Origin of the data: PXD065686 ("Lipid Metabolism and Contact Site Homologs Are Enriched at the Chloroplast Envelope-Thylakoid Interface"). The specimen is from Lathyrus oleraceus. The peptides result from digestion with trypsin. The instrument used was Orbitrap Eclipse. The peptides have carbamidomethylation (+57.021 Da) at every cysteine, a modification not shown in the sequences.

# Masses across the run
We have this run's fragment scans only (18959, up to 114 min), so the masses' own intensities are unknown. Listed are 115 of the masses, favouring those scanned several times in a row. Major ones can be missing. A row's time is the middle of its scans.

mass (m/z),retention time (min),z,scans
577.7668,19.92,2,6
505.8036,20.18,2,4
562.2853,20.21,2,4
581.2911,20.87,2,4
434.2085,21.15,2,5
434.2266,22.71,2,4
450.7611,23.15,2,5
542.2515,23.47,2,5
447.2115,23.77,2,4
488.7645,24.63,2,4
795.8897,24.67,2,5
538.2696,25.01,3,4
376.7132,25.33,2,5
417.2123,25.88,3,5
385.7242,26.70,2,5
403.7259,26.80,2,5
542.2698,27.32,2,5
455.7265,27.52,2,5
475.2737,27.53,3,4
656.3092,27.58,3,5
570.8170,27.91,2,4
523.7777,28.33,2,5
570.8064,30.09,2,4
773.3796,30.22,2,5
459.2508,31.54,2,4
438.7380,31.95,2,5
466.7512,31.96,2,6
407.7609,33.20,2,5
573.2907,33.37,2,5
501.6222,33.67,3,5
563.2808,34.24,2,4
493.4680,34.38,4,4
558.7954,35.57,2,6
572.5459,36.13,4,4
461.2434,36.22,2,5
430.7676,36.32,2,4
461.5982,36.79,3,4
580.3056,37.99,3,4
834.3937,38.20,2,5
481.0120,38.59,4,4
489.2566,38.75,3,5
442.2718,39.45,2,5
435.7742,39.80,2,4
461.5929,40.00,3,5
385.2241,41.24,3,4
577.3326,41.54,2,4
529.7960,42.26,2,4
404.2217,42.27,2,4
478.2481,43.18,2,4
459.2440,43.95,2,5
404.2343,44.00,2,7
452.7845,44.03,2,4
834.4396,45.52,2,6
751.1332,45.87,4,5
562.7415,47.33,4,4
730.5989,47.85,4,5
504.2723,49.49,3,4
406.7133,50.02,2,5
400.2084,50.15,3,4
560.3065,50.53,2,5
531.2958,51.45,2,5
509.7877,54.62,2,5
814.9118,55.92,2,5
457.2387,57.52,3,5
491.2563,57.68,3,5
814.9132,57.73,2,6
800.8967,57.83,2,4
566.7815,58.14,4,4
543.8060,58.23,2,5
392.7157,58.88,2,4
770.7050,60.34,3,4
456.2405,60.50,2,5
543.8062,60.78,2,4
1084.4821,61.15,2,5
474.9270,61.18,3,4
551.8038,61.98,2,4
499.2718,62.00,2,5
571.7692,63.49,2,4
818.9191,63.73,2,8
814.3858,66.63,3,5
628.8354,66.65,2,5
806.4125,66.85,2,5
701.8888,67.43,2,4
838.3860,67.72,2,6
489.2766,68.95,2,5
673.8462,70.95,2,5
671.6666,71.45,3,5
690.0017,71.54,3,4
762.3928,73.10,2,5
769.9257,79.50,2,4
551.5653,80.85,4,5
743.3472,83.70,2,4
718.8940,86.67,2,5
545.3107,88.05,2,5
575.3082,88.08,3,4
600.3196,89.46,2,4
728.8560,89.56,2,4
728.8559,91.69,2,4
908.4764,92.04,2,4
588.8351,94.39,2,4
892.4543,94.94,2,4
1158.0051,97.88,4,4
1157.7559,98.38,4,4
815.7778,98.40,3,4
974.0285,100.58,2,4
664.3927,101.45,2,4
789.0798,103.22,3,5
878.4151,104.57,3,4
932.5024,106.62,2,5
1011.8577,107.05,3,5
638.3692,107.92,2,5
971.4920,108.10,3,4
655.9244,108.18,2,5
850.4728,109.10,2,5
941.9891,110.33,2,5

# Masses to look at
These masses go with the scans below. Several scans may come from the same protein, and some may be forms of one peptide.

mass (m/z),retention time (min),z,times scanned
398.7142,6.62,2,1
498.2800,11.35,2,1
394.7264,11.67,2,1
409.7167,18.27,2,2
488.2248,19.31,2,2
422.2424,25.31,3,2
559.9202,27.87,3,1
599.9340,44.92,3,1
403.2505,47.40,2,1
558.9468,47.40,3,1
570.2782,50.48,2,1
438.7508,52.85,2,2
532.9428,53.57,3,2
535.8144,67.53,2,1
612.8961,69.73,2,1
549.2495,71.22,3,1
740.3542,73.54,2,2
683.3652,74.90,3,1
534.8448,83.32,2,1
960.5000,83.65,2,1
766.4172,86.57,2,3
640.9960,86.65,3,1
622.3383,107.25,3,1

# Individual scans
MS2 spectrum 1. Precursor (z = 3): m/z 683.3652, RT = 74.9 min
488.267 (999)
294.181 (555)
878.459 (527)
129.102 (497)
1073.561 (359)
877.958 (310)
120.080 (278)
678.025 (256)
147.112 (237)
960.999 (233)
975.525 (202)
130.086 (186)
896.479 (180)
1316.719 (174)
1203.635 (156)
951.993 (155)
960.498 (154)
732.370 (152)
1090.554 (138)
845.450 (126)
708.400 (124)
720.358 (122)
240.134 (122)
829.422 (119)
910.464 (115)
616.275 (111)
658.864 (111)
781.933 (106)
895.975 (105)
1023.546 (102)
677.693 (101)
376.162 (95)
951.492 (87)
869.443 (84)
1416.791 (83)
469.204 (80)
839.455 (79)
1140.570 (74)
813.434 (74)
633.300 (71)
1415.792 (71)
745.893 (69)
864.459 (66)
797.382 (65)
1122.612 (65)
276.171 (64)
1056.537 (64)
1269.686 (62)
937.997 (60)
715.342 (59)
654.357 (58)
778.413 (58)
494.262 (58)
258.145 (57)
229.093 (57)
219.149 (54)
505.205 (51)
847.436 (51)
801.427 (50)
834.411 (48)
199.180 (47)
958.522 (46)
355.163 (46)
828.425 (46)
Ranking:
  KENNFVILDVRPEAEFK, 99%
From: Rhodanese domain-containing protein (KIW84_052314, A0A9D4WPK6)
Ions assigned: 147.112 = y1 +K | 294.181 = y2 +F | 494.262 = y4 +AE | 720.358 = y6 +PE | 975.525 = y8 +VR | 488.267 = y8++ | 1090.554 = y9 +D | 1203.635 = y10 +L | 1316.719 = y11 +I | 658.864 = y11++ | 1415.792 = y12 +V | 708.400 = y12++ | 781.933 = y13++ +F | 895.975 = y15++ +NN | 960.498 = y16++ +E | 258.145 = b2 +KE | 633.300 = b5 +NNF | 732.370 = b6 +V | 845.450 = b7 +I | 1073.561 = b9 +LD | 813.434 = b14++ | 877.958 = b15++ +E | 951.492 = b16++ +F | 129.102 = y1-H2O | 130.086 = y1-NH3 | 276.171 = y2-H2O | 240.134 = b2-H2O | 355.163 = b3-NH3 | 469.204 = b4-NH3 | 616.275 = b5-NH3 | 715.342 = b6-NH3 | 828.425 = b7-NH3 | 1056.537 = b9-NH3 | 869.443 = b15-NH3++ | 677.693 = parent-NH3+++ | 229.093 = int(NN) | 376.162 = int(NNF) | 505.205 = int(ENNF) | 120.080 = imm(F) | 878.459 = b15++ M+1 | 896.479 = y15++ M+1 | 951.993 = b16++ M+1 | 960.999 = y16++ M+1 | 1416.791 = y12 M+1

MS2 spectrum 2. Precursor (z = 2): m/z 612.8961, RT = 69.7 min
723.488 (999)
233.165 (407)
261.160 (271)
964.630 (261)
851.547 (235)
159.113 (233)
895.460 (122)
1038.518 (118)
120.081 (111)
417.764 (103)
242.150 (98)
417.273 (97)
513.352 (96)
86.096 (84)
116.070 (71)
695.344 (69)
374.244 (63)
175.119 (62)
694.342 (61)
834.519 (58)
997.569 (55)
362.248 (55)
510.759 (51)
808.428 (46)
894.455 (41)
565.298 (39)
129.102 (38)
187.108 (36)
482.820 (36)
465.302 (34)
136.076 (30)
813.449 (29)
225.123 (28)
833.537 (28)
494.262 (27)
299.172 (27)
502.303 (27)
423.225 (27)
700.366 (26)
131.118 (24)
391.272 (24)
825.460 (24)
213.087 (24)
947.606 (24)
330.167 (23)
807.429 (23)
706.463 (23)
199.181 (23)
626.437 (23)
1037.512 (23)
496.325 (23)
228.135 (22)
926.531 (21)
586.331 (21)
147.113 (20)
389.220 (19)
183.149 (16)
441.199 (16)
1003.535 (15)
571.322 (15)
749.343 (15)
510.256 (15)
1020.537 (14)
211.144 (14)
Ranking:
  FIIQPLPLKR, 99%
From: Beta-glucosidase-like sfr2 (KIW84_040807, A0A9D4X830)
Ions assigned: 175.119 = y1 +R | 513.352 = y4 +PLK | 626.437 = y5 +L | 723.488 = y6 +P | 362.248 = y6++ | 851.547 = y7 +Q | 964.630 = y8 +I | 482.820 = y8++ | 261.160 = b2 +FI | 374.244 = b3 +I | 502.303 = b4 +Q | 496.325 = y4-NH3 | 706.463 = y6-NH3 | 834.519 = y7-NH3 | 417.764 = y7-NH3++ | 947.606 = y8-NH3 | 233.165 = a2 | 183.149 = int(PL-CO) | 211.144 = int(PL) | 242.150 = int(IQ) | 86.096 = imm(L/I) | 120.081 = imm(F)

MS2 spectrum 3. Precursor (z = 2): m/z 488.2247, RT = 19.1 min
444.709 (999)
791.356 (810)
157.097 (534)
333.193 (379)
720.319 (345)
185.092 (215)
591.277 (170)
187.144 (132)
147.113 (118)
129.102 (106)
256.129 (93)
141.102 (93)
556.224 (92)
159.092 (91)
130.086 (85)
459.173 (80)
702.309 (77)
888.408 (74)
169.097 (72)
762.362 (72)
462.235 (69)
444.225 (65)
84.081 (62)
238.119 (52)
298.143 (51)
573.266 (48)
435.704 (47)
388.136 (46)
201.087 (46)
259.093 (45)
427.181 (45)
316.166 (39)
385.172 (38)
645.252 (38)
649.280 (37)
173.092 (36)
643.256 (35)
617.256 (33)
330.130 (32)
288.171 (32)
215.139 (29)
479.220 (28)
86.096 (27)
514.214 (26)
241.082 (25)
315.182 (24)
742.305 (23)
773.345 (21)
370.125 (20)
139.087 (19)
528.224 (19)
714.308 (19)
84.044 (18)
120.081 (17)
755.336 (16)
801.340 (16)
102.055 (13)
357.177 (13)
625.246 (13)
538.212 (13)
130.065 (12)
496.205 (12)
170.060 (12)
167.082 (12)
Ranking:
  SPAEEEWK, 99%
From: Rhodanese domain-containing protein (KIW84_052314, A0A9D4WPK6)
Ions assigned: 147.113 = y1 +K | 333.193 = y2 +W | 462.235 = y3 +E | 591.277 = y4 +E | 720.319 = y5 +E | 791.356 = y6 +A | 888.408 = y7 +P | 444.709 = y7++ | 185.092 = b2 +SP | 256.129 = b3 +A | 385.172 = b4 +E | 514.214 = b5 +E | 643.256 = b6 +E | 129.102 = y1-H2O | 130.086 = y1-NH3 | 315.182 = y2-H2O | 316.166 = y2-NH3 | 444.225 = y3-H2O | 573.266 = y4-H2O | 702.309 = y5-H2O | 773.345 = y6-H2O | 435.704 = y7-H2O++ | 167.082 = b2-H2O | 238.119 = b3-H2O | 496.205 = b5-H2O | 625.246 = b6-H2O | 157.097 = a2 | 357.177 = a4 | 479.220 = parent-H2O++ | 141.102 = int(PA-CO) | 169.097 = int(PA) | 173.092 = int(AE-CO) | 201.087 = int(AE) | 241.082 = int(EE-H2O) | 259.093 = int(EE) | 298.143 = int(PAE) | 330.130 = int(AEE) | 370.125 = int(EEE-H2O) | 388.136 = int(EEE) | 427.181 = int(PAEE) | 459.173 = int(AEEE) | 556.224 = int(PAEEE) | 742.305 = int(PAEEEW) | 84.044 = imm(E-H2O) | 84.081 = imm(K-NH3) | 102.055 = imm(E) | 159.092 = imm(W)

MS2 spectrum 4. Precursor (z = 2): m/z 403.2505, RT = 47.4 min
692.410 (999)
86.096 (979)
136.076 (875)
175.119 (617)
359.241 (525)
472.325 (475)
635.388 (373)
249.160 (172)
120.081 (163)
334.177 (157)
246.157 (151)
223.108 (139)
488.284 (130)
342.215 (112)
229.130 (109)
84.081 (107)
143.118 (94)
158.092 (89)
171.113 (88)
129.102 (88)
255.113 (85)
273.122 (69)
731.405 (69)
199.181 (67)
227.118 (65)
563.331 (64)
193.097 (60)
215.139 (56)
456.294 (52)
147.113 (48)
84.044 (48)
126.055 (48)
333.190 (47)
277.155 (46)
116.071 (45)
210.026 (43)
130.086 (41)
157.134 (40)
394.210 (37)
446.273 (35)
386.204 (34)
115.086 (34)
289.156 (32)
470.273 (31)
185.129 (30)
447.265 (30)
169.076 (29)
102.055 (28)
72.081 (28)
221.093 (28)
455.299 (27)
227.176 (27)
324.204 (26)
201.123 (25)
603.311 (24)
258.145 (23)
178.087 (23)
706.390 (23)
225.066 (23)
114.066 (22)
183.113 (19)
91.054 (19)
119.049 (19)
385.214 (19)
Ranking:
  LGYILAR, 99%
From: Canalicular multispecific organic anion transporter 1 (KIW84_013641, A0A9D5GY39)
Ions assigned: 175.119 = y1 +R | 246.157 = y2 +A | 359.241 = y3 +L | 472.325 = y4 +I | 635.388 = y5 +Y | 692.410 = y6 +G | 171.113 = b2 +LG | 334.177 = b3 +Y | 447.265 = b4 +I | 158.092 = y1-NH3 | 229.130 = y2-NH3 | 342.215 = y3-NH3 | 455.299 = y4-NH3 | 143.118 = a2 | 157.134 = int(LA-CO) | 185.129 = int(LA) | 193.097 = int(GY-CO) | 199.181 = int(IL-CO) | 221.093 = int(GY) | 227.176 = int(IL) | 249.160 = int(YI-CO) | 277.155 = int(YI) | 86.096 = imm(L/I) | 136.076 = imm(Y)

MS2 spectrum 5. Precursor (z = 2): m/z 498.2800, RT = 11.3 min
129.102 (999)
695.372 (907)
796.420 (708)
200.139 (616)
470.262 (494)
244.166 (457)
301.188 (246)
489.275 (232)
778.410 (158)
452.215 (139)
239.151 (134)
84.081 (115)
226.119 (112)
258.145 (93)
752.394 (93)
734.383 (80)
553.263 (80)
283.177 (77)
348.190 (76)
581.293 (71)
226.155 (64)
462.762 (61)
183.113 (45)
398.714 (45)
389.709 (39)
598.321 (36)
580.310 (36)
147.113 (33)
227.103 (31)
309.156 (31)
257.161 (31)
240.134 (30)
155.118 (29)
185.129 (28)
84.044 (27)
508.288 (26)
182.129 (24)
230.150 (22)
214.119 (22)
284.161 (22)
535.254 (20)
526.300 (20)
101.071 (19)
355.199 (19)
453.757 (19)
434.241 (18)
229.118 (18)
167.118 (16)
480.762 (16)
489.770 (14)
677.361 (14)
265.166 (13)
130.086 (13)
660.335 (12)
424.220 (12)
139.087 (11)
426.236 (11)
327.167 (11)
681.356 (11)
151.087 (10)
Ranking:
  AKTPQPEPK, 99%
From: Phosphate transporter (KIW84_043429, A0A9D5AUP7)
Ions assigned: 147.113 = y1 +K | 244.166 = y2 +P | 470.262 = y4 +PE | 598.321 = y5 +Q | 695.372 = y6 +P | 348.190 = y6++ | 796.420 = y7 +T | 398.714 = y7++ | 462.762 = y8++ +K | 200.139 = b2 +AK | 301.188 = b3 +T | 526.300 = b5 +PQ | 752.394 = b7 +PE | 129.102 = y1-H2O | 130.086 = y1-NH3 | 226.155 = y2-H2O | 355.199 = y3-H2O | 580.310 = y5-H2O | 581.293 = y5-NH3 | 677.361 = y6-H2O | 778.410 = y7-H2O | 389.709 = y7-H2O++ | 453.757 = y8-H2O++ | 182.129 = b2-H2O | 183.113 = b2-NH3 | 283.177 = b3-H2O | 284.161 = b3-NH3 | 508.288 = b5-H2O | 734.383 = b7-H2O | 489.275 = parent-H2O++ | 489.770 = parent-NH3++ | 226.119 = int(PQ) | 227.103 = int(PE) | 230.150 = int(KT) | 309.156 = int(TPQ-H2O) | 327.167 = int(TPQ) | 424.220 = int(TPQP) | 452.215 = int(PQPE) | 84.044 = imm(E-H2O) | 84.081 = imm(K-NH3) | 101.071 = imm(Q)

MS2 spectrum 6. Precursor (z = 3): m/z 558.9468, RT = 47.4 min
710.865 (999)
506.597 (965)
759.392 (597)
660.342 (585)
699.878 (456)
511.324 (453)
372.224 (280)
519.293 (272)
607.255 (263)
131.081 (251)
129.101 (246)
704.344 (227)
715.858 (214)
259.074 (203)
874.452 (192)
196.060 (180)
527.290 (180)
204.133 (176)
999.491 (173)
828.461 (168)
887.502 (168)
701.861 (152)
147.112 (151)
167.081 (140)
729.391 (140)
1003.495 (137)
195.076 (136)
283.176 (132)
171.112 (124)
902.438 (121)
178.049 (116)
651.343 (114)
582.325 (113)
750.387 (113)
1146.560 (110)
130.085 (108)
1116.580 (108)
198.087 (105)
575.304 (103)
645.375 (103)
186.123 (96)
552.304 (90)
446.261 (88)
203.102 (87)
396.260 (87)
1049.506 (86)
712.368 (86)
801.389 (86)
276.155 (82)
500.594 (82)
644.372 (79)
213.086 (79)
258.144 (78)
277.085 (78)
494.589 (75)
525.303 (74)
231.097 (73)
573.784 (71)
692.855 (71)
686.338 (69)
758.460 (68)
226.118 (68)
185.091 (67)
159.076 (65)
Ranking:
  EM(ox)PGKLEGIEEGIEK, 99%
From: Uncharacterized protein (KIW84_024188, A0A9D5B7F3)
Ions assigned: 147.112 = y1 +K | 276.155 = y2 +E | 446.261 = y4 +GI | 575.304 = y5 +E | 704.344 = y6 +E | 874.452 = y8 +GI | 1003.495 = y9 +E | 1116.580 = y10 +L | 651.343 = y12++ +GK | 699.878 = y13++ +P | 277.085 = b2 +EM(ox) | 801.389 = b7 | 129.101 = y1-H2O | 130.085 = y1-NH3 | 258.144 = y2-H2O | 686.338 = y6-H2O | 213.086 = b2-CH4SO | 259.074 = b2-H2O

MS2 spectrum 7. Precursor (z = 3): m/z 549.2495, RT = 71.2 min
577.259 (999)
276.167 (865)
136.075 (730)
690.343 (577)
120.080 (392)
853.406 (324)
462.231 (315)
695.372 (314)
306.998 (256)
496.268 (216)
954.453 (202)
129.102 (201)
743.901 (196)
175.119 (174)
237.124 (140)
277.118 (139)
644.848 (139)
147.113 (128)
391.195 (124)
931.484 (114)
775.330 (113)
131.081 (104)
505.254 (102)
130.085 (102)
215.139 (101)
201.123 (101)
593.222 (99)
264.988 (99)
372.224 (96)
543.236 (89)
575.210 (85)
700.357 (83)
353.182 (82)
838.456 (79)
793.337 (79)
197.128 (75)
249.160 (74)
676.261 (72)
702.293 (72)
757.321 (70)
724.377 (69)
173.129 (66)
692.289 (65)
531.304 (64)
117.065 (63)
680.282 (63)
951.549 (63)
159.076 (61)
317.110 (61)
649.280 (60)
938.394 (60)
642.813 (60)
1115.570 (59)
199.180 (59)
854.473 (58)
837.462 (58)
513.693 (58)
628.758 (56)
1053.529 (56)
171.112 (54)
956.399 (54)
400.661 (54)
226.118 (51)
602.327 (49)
Ranking:
  GSGDFEVTYLDADTR, 99%
From: Plastid-lipid-associated protein 6 (KIW84_063637, A0A9D5A532)
Ions assigned: 175.119 = y1 +R | 276.167 = y2 +T | 391.195 = y3 +D | 462.231 = y4 +A | 577.259 = y5 +D | 690.343 = y6 +L | 853.406 = y7 +Y | 954.453 = y8 +T | 1053.529 = y9 +V | 317.110 = b4 | 593.222 = b6 +FE | 692.289 = b7 +V | 793.337 = b8 +T | 956.399 = b9 +Y | 575.210 = b6-H2O | 775.330 = b8-H2O | 938.394 = b9-H2O | 117.065 = a2 | 173.129 = int(VT-CO) | 201.123 = int(VT) | 277.118 = int(FE) | 120.080 = imm(F) | 136.075 = imm(Y)

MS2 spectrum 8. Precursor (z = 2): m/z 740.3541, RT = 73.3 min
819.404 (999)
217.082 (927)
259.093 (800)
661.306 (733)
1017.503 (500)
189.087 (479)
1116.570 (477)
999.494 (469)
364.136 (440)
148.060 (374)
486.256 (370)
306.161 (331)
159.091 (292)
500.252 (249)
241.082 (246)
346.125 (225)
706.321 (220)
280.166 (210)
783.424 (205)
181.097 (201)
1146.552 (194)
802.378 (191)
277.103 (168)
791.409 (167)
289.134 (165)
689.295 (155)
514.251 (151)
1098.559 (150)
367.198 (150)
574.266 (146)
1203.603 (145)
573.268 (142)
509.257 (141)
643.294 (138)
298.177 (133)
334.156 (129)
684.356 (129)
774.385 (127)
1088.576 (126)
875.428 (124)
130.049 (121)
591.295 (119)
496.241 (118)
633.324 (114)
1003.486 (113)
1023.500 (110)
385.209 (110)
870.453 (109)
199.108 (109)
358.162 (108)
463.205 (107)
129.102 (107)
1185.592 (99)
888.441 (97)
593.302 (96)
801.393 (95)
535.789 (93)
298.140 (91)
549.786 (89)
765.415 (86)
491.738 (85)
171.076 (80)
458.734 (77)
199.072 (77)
Ranking:
  WFKEDLPTVSEE, 99%
From: Rhodanese domain-containing protein (KIW84_052314, A0A9D4WPK6)
Ions assigned: 148.060 = y1 +E | 277.103 = y2 +E | 364.136 = y3 +S | 463.205 = y4 +V | 661.306 = y6 +PT | 774.385 = y7 +L | 1146.552 = y10 +KED | 334.156 = b2 +WF | 591.295 = b4 +KE | 706.321 = b5 +D | 819.404 = b6 +L | 458.734 = b7++ +P | 1017.503 = b8 +T | 509.257 = b8++ | 1116.570 = b9 +V | 1203.603 = b10 +S | 130.049 = y1-H2O | 259.093 = y2-H2O | 346.125 = y3-H2O | 643.294 = y6-H2O | 574.266 = b4-NH3 | 689.295 = b5-NH3 | 801.393 = b6-H2O | 802.378 = b6-NH3 | 999.494 = b8-H2O | 500.252 = b8-H2O++ | 1098.559 = b9-H2O | 549.786 = b9-H2O++ | 1185.592 = b10-H2O | 593.302 = b10-H2O++ | 306.161 = a2 | 791.409 = a6 | 1088.576 = a9 | 181.097 = int(PT-H2O) | 189.087 = int(SE-CO) | 199.072 = int(SE-H2O) | 199.108 = int(PT) | 217.082 = int(SE) | 280.166 = int(PTV-H2O) | 298.177 = int(PTV) | 358.162 = int(EDL) | 385.209 = int(PTVS) | 486.256 = int(KEDL) | 514.251 = int(PTVSE) | 159.091 = imm(W)

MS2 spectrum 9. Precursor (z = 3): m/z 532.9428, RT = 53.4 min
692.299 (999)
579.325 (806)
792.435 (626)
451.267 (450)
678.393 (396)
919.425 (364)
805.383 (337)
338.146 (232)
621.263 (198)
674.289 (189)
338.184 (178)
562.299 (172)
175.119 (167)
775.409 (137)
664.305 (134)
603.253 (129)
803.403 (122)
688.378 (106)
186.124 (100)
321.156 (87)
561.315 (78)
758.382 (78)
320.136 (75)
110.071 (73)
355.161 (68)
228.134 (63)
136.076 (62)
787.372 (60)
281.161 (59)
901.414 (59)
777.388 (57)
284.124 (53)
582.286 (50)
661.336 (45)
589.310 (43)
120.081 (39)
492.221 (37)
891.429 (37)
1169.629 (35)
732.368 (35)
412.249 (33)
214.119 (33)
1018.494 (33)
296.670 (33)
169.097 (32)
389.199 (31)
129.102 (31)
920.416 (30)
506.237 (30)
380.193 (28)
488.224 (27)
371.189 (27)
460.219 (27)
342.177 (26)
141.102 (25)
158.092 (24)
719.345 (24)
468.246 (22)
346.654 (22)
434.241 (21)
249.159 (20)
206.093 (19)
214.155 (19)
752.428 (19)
Ranking:
  EAHPADAINVQIYR, 99%
From: Rhodanese domain-containing protein (KIW84_052314, A0A9D4WPK6)
Ions assigned: 175.119 = y1 +R | 338.184 = y2 +Y | 451.267 = y3 +I | 579.325 = y4 +Q | 678.393 = y5 +V | 792.435 = y6 +N | 338.146 = b3 +EAH | 506.237 = b5 +PA | 621.263 = b6 +D | 692.299 = b7 +A | 346.654 = b7++ | 805.383 = b8 +I | 919.425 = b9 +N | 460.219 = b9++ | 1018.494 = b10 +V | 158.092 = y1-NH3 | 321.156 = y2-NH3 | 434.241 = y3-NH3 | 561.315 = y4-H2O | 562.299 = y4-NH3 | 775.409 = y6-NH3 | 320.136 = b3-H2O | 488.224 = b5-H2O | 603.253 = b6-H2O | 674.289 = b7-H2O | 787.372 = b8-H2O | 901.414 = b9-H2O | 664.305 = a7 | 777.388 = a8 | 891.429 = a9 | 141.102 = int(PA-CO) | 169.097 = int(PA) | 186.124 = int(NV-CO) | 214.119 = int(NV) | 228.134 = int(IN) | 284.124 = int(PAD) | 342.177 = int(NVQ) | 355.161 = int(PADA) | 468.246 = int(PADAI) | 582.286 = int(PADAIN) | 110.071 = imm(H) | 136.076 = imm(Y)

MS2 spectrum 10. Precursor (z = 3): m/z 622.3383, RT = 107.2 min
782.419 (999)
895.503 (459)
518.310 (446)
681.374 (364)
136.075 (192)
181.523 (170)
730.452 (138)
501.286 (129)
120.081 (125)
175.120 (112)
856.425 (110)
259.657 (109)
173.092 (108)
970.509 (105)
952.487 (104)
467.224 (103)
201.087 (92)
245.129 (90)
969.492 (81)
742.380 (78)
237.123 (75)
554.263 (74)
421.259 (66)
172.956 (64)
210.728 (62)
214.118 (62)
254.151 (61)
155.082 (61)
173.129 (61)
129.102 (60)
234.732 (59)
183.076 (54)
Ranking: unknown
Some peaks fit a peptide that may have been co-isolated: EAVNASLGNLLTYPFVR, charge 3, m/z 622.00; its peaks: 175.120 = y1 | 201.087 = b2 | 421.259 = y3 | 518.310 = y4 | 681.374 = y5 | 782.419 = y6 | 895.503 = y7

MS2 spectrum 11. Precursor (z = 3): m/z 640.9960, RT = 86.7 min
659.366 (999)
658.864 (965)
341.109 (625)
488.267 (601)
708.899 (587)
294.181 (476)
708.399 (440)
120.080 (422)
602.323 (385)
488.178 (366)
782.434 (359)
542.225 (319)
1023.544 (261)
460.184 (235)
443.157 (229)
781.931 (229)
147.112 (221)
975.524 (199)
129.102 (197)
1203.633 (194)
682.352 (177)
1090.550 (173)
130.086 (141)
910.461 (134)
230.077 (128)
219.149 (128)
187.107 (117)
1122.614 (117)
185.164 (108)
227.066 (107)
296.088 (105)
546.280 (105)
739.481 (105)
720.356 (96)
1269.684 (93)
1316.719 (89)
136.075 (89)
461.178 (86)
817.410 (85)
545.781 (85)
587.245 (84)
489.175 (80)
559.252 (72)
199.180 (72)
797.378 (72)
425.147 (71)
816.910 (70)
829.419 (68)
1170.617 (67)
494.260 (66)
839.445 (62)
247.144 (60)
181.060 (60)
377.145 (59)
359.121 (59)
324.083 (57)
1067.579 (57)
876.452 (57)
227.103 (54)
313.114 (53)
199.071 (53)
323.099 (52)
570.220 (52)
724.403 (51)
Against scan 1, the neutral mass is about 127.11 Da lighter. Shared peaks include that scan's y8, y8++, y9, y10, y11, y11++, y12++ and y13++.
Ranking:
  ENN(deam)FVILDVRPEAEFK, 75%
  EN(deam)NFVILDVRPEAEFK, 20%
From: Rhodanese domain-containing protein (KIW84_052314, A0A9D4WPK6)
Ions assigned under the best match: 147.112 = y1 +K | 294.181 = y2 +F | 494.260 = y4 +AE | 720.356 = y6 +PE | 876.452 = y7 +R | 975.524 = y8 +V | 488.267 = y8++ | 1090.550 = y9 +D | 545.781 = y9++ | 1203.633 = y10 +L | 602.323 = y10++ | 1316.719 = y11 +I | 658.864 = y11++ | 708.399 = y12++ +V | 781.931 = y13++ +F | 839.445 = y14++ +N(deam) | 359.121 = b3 +ENN(deam) | 129.102 = y1-H2O | 130.086 = y1-NH3 | 227.066 = b2-NH3 | 341.109 = b3-H2O | 488.178 = b4-H2O | 587.245 = b5-H2O | 219.149 = int(FV-CO) | 227.103 = int(PE) | 230.077 = int(NN(deam)) | 247.144 = int(FV) | 377.145 = int(NN(deam)F) | 120.080 = imm(F) | 546.280 = y9++ M+1 | 659.366 = y11++ M+1 | 708.899 = y12++ M+1 | 782.434 = y13++ M+1

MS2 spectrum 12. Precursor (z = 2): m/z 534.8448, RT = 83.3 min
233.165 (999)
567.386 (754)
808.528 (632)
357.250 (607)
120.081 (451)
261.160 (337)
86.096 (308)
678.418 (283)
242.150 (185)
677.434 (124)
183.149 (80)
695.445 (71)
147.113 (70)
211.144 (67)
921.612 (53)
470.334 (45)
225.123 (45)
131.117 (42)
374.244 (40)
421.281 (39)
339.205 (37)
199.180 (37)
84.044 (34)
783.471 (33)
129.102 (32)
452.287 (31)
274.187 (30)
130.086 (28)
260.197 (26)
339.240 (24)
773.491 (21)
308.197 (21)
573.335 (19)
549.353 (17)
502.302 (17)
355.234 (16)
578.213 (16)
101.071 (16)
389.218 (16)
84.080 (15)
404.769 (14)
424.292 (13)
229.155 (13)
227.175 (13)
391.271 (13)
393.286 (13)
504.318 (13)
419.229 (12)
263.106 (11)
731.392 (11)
Relative to scan 2, the neutral mass is about 156.10 Da lighter. Recurring here: scan 2's b2, b3 and b4. Moved by the same mass: that scan's y4 to 357.250 (y3 here), y5 to 470.334 (y4 here), y6 to 567.386 (y5 here), y7 to 695.445 (y6 here), y8 to 808.528 (y7 here).
Ranking:
  FIIQPLPLK, 99%
From: Beta-glucosidase-like sfr2 (KIW84_040807, A0A9D4X830)
Ions assigned: 147.113 = y1 +K | 260.197 = y2 +L | 357.250 = y3 +P | 470.334 = y4 +L | 567.386 = y5 +P | 695.445 = y6 +Q | 808.528 = y7 +I | 404.769 = y7++ | 921.612 = y8 +I | 261.160 = b2 +FI | 374.244 = b3 +I | 502.302 = b4 +Q | 129.102 = y1-H2O | 130.086 = y1-NH3 | 339.240 = y3-H2O | 678.418 = y6-NH3 | 233.165 = a2 | 183.149 = int(PL-CO) | 199.180 = int(II-CO) | 211.144 = int(PL) | 227.175 = int(II) | 242.150 = int(IQ) | 308.197 = int(PLP) | 339.205 = int(IQP) | 355.234 = int(IIQ) | 421.281 = int(PLPL) | 452.287 = int(IIQP) | 84.044 = imm(Q-NH3) | 84.080 = imm(K-NH3) | 86.096 = imm(L/I) | 101.071 = imm(Q) | 120.081 = imm(F)

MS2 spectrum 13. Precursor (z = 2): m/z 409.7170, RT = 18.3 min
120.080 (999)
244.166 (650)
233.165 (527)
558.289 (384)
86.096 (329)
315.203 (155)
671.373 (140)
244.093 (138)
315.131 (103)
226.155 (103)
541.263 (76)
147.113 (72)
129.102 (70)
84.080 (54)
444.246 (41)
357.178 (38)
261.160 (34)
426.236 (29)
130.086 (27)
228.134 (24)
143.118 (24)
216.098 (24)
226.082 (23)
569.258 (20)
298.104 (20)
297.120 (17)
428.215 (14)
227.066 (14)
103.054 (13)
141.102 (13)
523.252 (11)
Ranking:
  KPSMMPK, 45%
  GVAAGM(ox)APK selected as M+1, 15%
  another sequence or form, 40%
From: Neprosin PEP catalytic domain-containing protein (KIW84_030260, A0A9D5AYN5), if the peptide is right
Ions assigned under the best match: 147.113 = y1 +K | 244.166 = y2 +P | 226.155 = b2 +KP | 129.102 = y1-H2O | 130.086 = y1-NH3 | 84.080 = imm(K-NH3)
Another precursor seems to contribute: FINEAPK, charge 2, m/z 409.72; its peaks: 261.160 = b2 | 315.203 = y3 | 444.246 = y4 | 558.289 = y5 | 671.373 = y6

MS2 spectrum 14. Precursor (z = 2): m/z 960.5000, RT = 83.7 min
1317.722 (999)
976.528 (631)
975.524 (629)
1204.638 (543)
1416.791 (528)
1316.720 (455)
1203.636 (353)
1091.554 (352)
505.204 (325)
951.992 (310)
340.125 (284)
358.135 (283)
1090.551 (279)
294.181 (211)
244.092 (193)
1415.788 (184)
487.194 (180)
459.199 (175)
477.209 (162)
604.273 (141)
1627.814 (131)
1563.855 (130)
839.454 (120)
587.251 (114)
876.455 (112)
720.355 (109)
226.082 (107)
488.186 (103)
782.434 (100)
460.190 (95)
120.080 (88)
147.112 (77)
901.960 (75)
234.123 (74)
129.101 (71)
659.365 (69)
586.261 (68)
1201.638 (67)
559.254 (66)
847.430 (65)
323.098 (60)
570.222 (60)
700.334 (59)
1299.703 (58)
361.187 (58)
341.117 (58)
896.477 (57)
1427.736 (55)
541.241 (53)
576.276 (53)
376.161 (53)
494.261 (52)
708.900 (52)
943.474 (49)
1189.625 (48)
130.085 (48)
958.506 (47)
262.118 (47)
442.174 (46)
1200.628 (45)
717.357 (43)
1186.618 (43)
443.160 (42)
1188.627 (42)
Relative to scan 1, this peptide measures about 128.09 Da lighter. Recurring here: that scan's y2, y4, y6, y8, y9, y10, y11 and y12. Shifted by that mass: that scan's b5 to 505.204 (b4 here), b6 to 604.273 (b5 here), b7 to 717.357 (b6 here).
Ranking:
  ENNFVILDVRPEAEFK, 99%
From: Rhodanese domain-containing protein (KIW84_052314, A0A9D4WPK6)
Ions assigned: 147.112 = y1 +K | 294.181 = y2 +F | 494.261 = y4 +AE | 720.355 = y6 +PE | 876.455 = y7 +R | 975.524 = y8 +V | 1090.551 = y9 +D | 1203.636 = y10 +L | 1316.720 = y11 +I | 1415.788 = y12 +V | 244.092 = b2 +EN | 358.135 = b3 +N | 505.204 = b4 +F | 604.273 = b5 +V | 717.357 = b6 +I | 1200.628 = b10 | 129.101 = y1-H2O | 130.085 = y1-NH3 | 958.506 = y8-NH3 | 1186.618 = y10-NH3 | 1299.703 = y11-NH3 | 226.082 = b2-H2O | 340.125 = b3-H2O | 487.194 = b4-H2O | 586.261 = b5-H2O | 587.251 = b5-NH3 | 700.334 = b6-NH3 | 477.209 = a4 | 576.276 = a5 | 234.123 = int(NF-CO) | 262.118 = int(NF) | 361.187 = int(NFV) | 376.161 = int(NNF) | 120.080 = imm(F) | 976.528 = y8 M+1 | 1091.554 = y9 M+1

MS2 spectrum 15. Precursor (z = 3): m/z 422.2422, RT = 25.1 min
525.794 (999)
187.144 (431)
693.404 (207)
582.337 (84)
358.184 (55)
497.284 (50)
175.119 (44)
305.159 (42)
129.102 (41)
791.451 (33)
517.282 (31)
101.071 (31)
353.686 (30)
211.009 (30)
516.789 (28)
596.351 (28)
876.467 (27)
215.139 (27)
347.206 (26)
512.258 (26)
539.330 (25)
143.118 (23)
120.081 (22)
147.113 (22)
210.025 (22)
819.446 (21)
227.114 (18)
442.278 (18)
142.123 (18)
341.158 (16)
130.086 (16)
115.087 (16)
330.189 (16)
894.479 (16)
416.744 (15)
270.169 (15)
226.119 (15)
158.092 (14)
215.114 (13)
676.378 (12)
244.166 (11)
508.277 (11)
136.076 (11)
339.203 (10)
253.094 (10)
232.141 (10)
Ranking:
  TLGGSRPGPPIGR, 99%
From: Plastid-lipid-associated protein 6 (KIW84_063637, A0A9D5A532)
Ions assigned: 175.119 = y1 +R | 232.141 = y2 +G | 442.278 = y4 +PI | 539.330 = y5 +P | 270.169 = y5++ | 596.351 = y6 +G | 693.404 = y7 +P | 347.206 = y7++ | 497.284 = y10++ +GSR | 525.794 = y11++ +G | 582.337 = y12++ +L | 215.139 = b2 +TL | 158.092 = y1-NH3 | 215.114 = y2-NH3 | 676.378 = y7-NH3 | 416.744 = y8-NH3++ | 516.789 = y11-H2O++ | 517.282 = y11-NH3++ | 187.144 = a2 | 244.166 = a3 | 358.184 = int(GGSR)

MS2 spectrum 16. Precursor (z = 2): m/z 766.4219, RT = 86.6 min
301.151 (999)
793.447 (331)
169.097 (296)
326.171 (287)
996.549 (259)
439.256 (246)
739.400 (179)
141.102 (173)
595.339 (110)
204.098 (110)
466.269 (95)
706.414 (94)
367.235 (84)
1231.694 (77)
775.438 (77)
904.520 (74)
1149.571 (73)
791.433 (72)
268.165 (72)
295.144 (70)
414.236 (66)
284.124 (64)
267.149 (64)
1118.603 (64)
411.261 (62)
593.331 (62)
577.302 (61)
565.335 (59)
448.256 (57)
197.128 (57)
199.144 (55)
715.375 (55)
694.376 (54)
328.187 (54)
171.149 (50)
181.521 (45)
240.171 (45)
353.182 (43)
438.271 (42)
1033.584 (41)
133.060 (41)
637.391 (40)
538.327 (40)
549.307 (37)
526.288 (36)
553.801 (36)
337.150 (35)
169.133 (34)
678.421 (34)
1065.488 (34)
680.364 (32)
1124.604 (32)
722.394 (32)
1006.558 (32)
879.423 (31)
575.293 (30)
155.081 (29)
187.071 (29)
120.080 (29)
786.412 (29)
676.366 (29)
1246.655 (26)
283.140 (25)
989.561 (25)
Ranking:
  VVEPTPGIPVEIPAN, 99%
From: Metallo-beta-lactamase domain-containing protein (KIW84_022515, A0A9D4YGH0)
Ions assigned: 133.060 = y1 +N | 204.098 = y2 +A | 301.151 = y3 +P | 414.236 = y4 +I | 739.400 = y7 +PVE | 1006.558 = y10 +PGI | 199.144 = b2 +VV | 328.187 = b3 +E | 526.288 = b5 +PT | 680.364 = b7 +PG | 793.447 = b8 +I | 989.561 = b10 +PV | 1118.603 = b11 +E | 1231.694 = b12 +I | 187.071 = y2-NH3 | 283.140 = y3-H2O | 284.124 = y3-NH3 | 775.438 = b8-H2O | 171.149 = a2 | 141.102 = int(PA-CO) | 155.081 = int(PG) | 169.097 = int(PA) | 169.133 = int(PV-CO) | 197.128 = int(PV) | 268.165 = int(PGI) | 326.171 = int(VEP) | 353.182 = int(PTPG) | 367.235 = int(GIPV) | 439.256 = int(IPVE) | 466.269 = int(PTPGI) | 593.331 = int(PGIPVE)
Another precursor seems to contribute: FFIQPLAPTEAAAR, charge 2, m/z 766.42; its peaks: 295.144 = b2 | 715.375 = y7 | 786.412 = y8 | 996.549 = y10 | 1124.604 = y11

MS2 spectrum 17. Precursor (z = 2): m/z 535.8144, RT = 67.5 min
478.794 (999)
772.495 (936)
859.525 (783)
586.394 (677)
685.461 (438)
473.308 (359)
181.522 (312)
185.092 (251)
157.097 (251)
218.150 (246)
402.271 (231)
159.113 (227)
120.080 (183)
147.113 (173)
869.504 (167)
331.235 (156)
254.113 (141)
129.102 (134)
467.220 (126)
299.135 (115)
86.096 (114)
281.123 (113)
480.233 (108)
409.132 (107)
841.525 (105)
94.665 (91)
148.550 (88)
Ranking:
  GGPSSVLAAIAK, 99%
From: GDT1 family protein (KIW84_061298, A0A9D4W3E5)
Ions assigned: 147.113 = y1 +K | 218.150 = y2 +A | 331.235 = y3 +I | 402.271 = y4 +A | 473.308 = y5 +A | 586.394 = y6 +L | 685.461 = y7 +V | 772.495 = y8 +S | 859.525 = y9 +S | 478.794 = y10++ +P | 299.135 = b4 | 129.102 = y1-H2O | 281.123 = b4-H2O | 467.220 = b6-H2O | 157.097 = int(PS-CO) | 185.092 = int(PS) | 86.096 = imm(L/I)

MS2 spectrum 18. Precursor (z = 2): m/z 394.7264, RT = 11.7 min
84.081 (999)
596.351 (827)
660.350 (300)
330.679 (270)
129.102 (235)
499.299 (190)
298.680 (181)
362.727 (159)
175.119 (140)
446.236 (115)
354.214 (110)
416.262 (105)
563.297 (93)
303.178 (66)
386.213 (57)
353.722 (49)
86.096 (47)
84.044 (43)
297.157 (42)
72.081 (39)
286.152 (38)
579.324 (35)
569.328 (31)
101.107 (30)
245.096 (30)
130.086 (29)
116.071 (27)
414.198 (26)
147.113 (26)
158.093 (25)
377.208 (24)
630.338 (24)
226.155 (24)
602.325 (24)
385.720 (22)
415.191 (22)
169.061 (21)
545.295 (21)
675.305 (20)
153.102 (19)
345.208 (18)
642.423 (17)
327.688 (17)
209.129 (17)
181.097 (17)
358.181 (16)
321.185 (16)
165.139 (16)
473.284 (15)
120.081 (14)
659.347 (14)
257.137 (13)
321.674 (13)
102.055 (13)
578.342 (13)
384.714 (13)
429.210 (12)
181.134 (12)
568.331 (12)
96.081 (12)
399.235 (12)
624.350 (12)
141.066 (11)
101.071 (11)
Ranking:
  KPM(ox)AGIR, 98%
From: Uncharacterized protein (KIW84_041842, A0A9D5ARR9)
Ions assigned: 175.119 = y1 +R | 416.262 = y4 +AGI | 563.297 = y5 +M(ox) | 660.350 = y6 +P | 330.679 = y6++ | 226.155 = b2 +KP | 158.093 = y1-NH3 | 399.235 = y4-NH3 | 499.299 = y5-CH4SO | 596.351 = y6-CH4SO | 298.680 = y6-CH4SO++ | 209.129 = b2-NH3 | 101.107 = a1 | 362.727 = parent-CH4SO++ | 385.720 = parent-H2O++ | 386.213 = parent-NH3++ | 84.081 = imm(K-NH3) | 86.096 = imm(L/I)

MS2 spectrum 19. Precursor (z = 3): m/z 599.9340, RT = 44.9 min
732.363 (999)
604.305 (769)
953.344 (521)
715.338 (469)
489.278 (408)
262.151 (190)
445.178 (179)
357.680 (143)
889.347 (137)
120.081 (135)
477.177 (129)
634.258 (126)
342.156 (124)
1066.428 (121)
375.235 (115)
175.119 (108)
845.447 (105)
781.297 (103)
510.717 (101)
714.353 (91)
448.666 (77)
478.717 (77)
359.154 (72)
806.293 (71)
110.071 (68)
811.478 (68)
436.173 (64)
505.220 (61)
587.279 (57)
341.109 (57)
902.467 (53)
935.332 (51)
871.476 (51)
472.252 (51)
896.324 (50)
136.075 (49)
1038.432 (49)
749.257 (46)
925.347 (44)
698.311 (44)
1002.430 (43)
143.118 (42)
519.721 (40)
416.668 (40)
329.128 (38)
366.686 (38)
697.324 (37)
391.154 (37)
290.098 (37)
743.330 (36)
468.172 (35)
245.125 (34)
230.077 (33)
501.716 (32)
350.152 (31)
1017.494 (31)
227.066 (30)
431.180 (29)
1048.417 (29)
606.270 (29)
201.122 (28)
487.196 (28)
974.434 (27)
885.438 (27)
Ranking:
  FGHYEM(ox)DGLQDNLSR, 99%
From: Beta-glucosidase-like sfr2 (KIW84_040807, A0A9D4X830)
Ions assigned: 175.119 = y1 +R | 262.151 = y2 +S | 375.235 = y3 +L | 489.278 = y4 +N | 604.305 = y5 +D | 732.363 = y6 +Q | 366.686 = y6++ | 845.447 = y7 +L | 902.467 = y8 +G | 1017.494 = y9 +D | 342.156 = b3 +FGH | 505.220 = b4 +Y | 634.258 = b5 +E | 781.297 = b6 +M(ox) | 391.154 = b6++ | 896.324 = b7 +D | 448.666 = b7++ | 953.344 = b8 +G | 477.177 = b8++ | 1066.428 = b9 +L | 245.125 = y2-NH3 | 472.252 = y4-NH3 | 587.279 = y5-NH3 | 714.353 = y6-H2O | 715.338 = y6-NH3 | 357.680 = y6-H2O++ | 885.438 = y8-NH3 | 889.347 = b8-CH4SO | 935.332 = b8-H2O | 468.172 = b8-H2O++ | 1002.430 = b9-CH4SO | 1048.417 = b9-H2O | 606.270 = a5 | 925.347 = a8 | 1038.432 = a9 | 201.122 = int(LS) | 230.077 = int(DN) | 487.196 = int(GHYE) | 110.071 = imm(H) | 120.081 = imm(F) | 136.075 = imm(Y)

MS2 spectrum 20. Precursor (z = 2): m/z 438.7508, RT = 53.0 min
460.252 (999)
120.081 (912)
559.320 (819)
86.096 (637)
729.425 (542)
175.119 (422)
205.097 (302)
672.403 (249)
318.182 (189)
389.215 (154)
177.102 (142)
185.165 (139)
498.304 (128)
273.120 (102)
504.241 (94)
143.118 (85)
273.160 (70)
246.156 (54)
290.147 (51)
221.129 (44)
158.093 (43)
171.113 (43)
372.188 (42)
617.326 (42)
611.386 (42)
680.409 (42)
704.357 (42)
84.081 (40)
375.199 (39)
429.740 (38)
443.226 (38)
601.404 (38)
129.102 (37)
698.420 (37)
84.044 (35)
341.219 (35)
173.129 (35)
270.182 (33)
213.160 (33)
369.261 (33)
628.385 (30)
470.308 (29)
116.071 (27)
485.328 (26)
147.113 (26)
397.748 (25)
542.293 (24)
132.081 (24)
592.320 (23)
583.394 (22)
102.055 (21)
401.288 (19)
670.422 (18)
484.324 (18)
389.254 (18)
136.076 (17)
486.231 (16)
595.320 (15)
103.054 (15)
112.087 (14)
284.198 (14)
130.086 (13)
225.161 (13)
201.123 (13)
Ranking:
  FGLVAVDR, 99%
From: Beta-glucosidase-like sfr2 (KIW84_040807, A0A9D4X830)
Ions assigned: 175.119 = y1 +R | 290.147 = y2 +D | 389.215 = y3 +V | 460.252 = y4 +A | 559.320 = y5 +V | 672.403 = y6 +L | 729.425 = y7 +G | 205.097 = b2 +FG | 318.182 = b3 +L | 158.093 = y1-NH3 | 273.120 = y2-NH3 | 372.188 = y3-NH3 | 443.226 = y4-NH3 | 542.293 = y5-NH3 | 177.102 = a2 | 143.118 = int(GL-CO) | 171.113 = int(GL) | 185.165 = int(LV-CO) | 213.160 = int(LV) | 270.182 = int(GLV) | 284.198 = int(LVA) | 341.219 = int(GLVA) | 86.096 = imm(L/I) | 112.087 = imm(R-NH3) | 120.081 = imm(F)

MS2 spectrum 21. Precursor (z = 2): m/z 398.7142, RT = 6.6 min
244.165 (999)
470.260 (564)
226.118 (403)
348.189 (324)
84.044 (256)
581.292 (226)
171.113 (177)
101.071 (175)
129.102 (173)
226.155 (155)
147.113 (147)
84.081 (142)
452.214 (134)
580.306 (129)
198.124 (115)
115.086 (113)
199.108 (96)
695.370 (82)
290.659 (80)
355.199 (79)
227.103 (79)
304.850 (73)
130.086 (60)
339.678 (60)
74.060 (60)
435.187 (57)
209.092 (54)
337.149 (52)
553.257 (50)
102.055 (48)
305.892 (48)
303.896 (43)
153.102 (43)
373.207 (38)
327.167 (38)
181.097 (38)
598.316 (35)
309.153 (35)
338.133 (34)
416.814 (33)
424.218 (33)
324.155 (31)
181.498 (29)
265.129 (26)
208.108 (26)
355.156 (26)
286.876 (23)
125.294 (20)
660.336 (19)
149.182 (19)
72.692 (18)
Against scan 5, this peptide measures about 199.13 Da lighter. Recurring here: that scan's y1, y2, y4, y5, y6 and y6++. Shifted by that mass: scan 5's b5 to 327.167 (b3 here), b7 to 553.257 (b5 here).
Ranking:
  TPQPEPK, 99%
From: Phosphate transporter (KIW84_043429, A0A9D5AUP7)
Ions assigned: 147.113 = y1 +K | 244.165 = y2 +P | 373.207 = y3 +E | 470.260 = y4 +P | 598.316 = y5 +Q | 695.370 = y6 +P | 348.189 = y6++ | 199.108 = b2 +TP | 327.167 = b3 +Q | 424.218 = b4 +P | 553.257 = b5 +E | 129.102 = y1-H2O | 130.086 = y1-NH3 | 226.155 = y2-H2O | 355.199 = y3-H2O | 580.306 = y5-H2O | 581.292 = y5-NH3 | 290.659 = y5-H2O++ | 339.678 = y6-NH3++ | 181.097 = b2-H2O | 309.153 = b3-H2O | 74.060 = a1 | 171.113 = a2 | 198.124 = int(PQ-CO) | 209.092 = int(PE-H2O) | 226.118 = int(PQ) | 227.103 = int(PE) | 324.155 = int(PEP) | 452.214 = int(PQPE) | 84.044 = imm(E-H2O) | 84.081 = imm(K-NH3) | 101.071 = imm(Q) | 102.055 = imm(E)

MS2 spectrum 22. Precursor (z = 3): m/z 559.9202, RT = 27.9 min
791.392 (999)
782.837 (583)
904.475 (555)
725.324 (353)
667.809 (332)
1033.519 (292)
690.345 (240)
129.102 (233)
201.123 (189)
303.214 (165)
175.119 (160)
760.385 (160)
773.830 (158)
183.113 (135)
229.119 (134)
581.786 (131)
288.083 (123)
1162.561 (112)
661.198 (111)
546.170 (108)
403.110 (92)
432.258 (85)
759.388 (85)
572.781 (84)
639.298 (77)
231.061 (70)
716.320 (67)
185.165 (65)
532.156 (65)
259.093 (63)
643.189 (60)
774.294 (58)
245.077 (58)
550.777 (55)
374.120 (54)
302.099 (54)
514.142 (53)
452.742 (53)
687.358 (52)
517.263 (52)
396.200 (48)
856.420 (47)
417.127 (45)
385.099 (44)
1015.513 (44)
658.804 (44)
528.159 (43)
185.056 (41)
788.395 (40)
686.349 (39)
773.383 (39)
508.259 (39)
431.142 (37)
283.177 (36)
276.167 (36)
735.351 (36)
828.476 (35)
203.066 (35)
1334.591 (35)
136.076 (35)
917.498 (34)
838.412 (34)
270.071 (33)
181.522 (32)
Ranking:
  IDDGDEEITEEEKR, 99%
From: Uncharacterized protein (KIW84_043425, A0A9D5ARS8)
Ions assigned: 175.119 = y1 +R | 303.214 = y2 +K | 432.258 = y3 +E | 690.345 = y5 +EE | 791.392 = y6 +T | 396.200 = y6++ | 904.475 = y7 +I | 452.742 = y7++ | 1033.519 = y8 +E | 517.263 = y8++ | 1162.561 = y9 +E | 581.786 = y9++ | 639.298 = y10++ +D | 667.809 = y11++ +G | 725.324 = y12++ +D | 782.837 = y13++ +D | 229.119 = b2 +ID | 773.383 = y6-H2O | 1015.513 = y8-H2O | 508.259 = y8-H2O++ | 572.781 = y9-H2O++ | 658.804 = y11-H2O++ | 716.320 = y12-H2O++ | 773.830 = y13-H2O++ | 201.123 = a2 | 203.066 = int(DD-CO) | 231.061 = int(DD) | 245.077 = int(DE) | 259.093 = int(EE) | 288.083 = int(DDG) | 302.099 = int(GDE) | 374.120 = int(DEE) | 403.110 = int(DDGD) | 417.127 = int(DGDE) | 431.142 = int(GDEE)

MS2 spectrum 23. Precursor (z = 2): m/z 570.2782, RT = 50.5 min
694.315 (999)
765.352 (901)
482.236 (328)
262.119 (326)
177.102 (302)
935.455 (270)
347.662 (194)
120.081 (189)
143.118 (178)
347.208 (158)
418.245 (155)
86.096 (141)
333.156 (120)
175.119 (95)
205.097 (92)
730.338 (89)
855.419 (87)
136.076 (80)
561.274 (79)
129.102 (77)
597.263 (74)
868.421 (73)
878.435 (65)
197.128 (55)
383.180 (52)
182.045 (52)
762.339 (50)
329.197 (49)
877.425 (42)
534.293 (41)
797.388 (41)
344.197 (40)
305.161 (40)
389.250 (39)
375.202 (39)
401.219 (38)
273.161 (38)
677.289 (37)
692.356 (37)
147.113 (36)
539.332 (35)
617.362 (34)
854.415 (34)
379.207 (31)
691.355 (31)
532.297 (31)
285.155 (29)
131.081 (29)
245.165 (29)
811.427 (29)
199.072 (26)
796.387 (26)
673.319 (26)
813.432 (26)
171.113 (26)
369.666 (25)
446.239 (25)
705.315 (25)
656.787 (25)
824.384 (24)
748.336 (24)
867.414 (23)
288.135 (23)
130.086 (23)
Ranking:
  GFGIAPDGSYR, 99%
From: Pyruvate dehydrogenase E1 component subunit alpha (KIW84_030066, A0A9D4XM73)
Ions assigned: 175.119 = y1 +R | 482.236 = y4 +GSY | 597.263 = y5 +D | 694.315 = y6 +P | 347.662 = y6++ | 765.352 = y7 +A | 383.180 = y7++ | 878.435 = y8 +I | 935.455 = y9 +G | 205.097 = b2 +GF | 262.119 = b3 +G | 375.202 = b4 +I | 446.239 = b5 +A | 677.289 = y6-NH3 | 177.102 = a2 | 347.208 = a4 | 418.245 = a5 | 561.274 = parent-H2O++ | 143.118 = int(GI-CO) | 171.113 = int(GI) | 86.096 = imm(L/I) | 120.081 = imm(F) | 136.076 = imm(Y)

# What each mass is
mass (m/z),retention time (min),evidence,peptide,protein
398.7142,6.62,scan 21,TPQPEPK,Phosphate transporter (A0A9D5AUP7)
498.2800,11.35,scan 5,AKTPQPEPK,Phosphate transporter (A0A9D5AUP7)
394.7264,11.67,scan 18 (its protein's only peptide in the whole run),KPM(ox)AGIR,Uncharacterized protein (A0A9D5ARR9) (rests on one peptide)
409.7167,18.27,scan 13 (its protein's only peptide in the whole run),KPSMMPK (only a guess),"Neprosin PEP catalytic domain-containing protein (A0A9D5AYN5), if the peptide is right (rests on one peptide)"
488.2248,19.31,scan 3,SPAEEEWK,Rhodanese domain-containing protein (A0A9D4WPK6)
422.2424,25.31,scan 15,TLGGSRPGPPIGR,Plastid-lipid-associated protein 6 (A0A9D5A532)
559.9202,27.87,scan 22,IDDGDEEITEEEKR,Uncharacterized protein (A0A9D5ARS8)
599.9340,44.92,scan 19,FGHYEM(ox)DGLQDNLSR,Beta-glucosidase-like sfr2 (A0A9D4X830)
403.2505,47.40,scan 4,LGYILAR,Canalicular multispecific organic anion transporter 1 (A0A9D5GY39)
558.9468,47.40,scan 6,EM(ox)PGKLEGIEEGIEK,Uncharacterized protein (A0A9D5B7F3)
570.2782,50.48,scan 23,GFGIAPDGSYR,Pyruvate dehydrogenase E1 component subunit alpha (A0A9D4XM73)
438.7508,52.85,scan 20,FGLVAVDR,Beta-glucosidase-like sfr2 (A0A9D4X830)
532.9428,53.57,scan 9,EAHPADAINVQIYR,Rhodanese domain-containing protein (A0A9D4WPK6)
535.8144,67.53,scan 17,GGPSSVLAAIAK,GDT1 family protein (A0A9D4W3E5)
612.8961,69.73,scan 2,FIIQPLPLKR,Beta-glucosidase-like sfr2 (A0A9D4X830)
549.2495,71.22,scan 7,GSGDFEVTYLDADTR,Plastid-lipid-associated protein 6 (A0A9D5A532)
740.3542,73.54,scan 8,WFKEDLPTVSEE,Rhodanese domain-containing protein (A0A9D4WPK6)
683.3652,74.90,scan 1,KENNFVILDVRPEAEFK,Rhodanese domain-containing protein (A0A9D4WPK6)
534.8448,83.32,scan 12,FIIQPLPLK,Beta-glucosidase-like sfr2 (A0A9D4X830)
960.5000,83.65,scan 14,ENNFVILDVRPEAEFK,Rhodanese domain-containing protein (A0A9D4WPK6)
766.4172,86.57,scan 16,VVEPTPGIPVEIPAN,Metallo-beta-lactamase domain-containing protein (A0A9D4YGH0)
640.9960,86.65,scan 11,ENN(deam)FVILDVRPEAEFK (site uncertain),Rhodanese domain-containing protein (A0A9D4WPK6)
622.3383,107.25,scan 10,no label,-

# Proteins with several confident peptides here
- Scans 1, 3, 8, 9, 11 and 14: 5 peptides of Rhodanese domain-containing protein (KIW84_052314, A0A9D4WPK6). These scans cover residues 68-75, 99-129 and 223-234 of its 234 residues.
- Scans 2, 12, 19 and 20: 4 peptides of Beta-glucosidase-like sfr2 (KIW84_040807, A0A9D4X830). These scans cover residues 504-511, 589-603 and 607-616 of its 630 residues.
- Scans 5 and 21: 2 peptides of Phosphate transporter (KIW84_043429, A0A9D5AUP7). These scans cover residues 413-421 of its 615 residues.
- Scans 7 and 15: 2 peptides of Plastid-lipid-associated protein 6 (KIW84_063637, A0A9D5A532). These scans cover residues 139-151 and 243-257 of its 272 residues.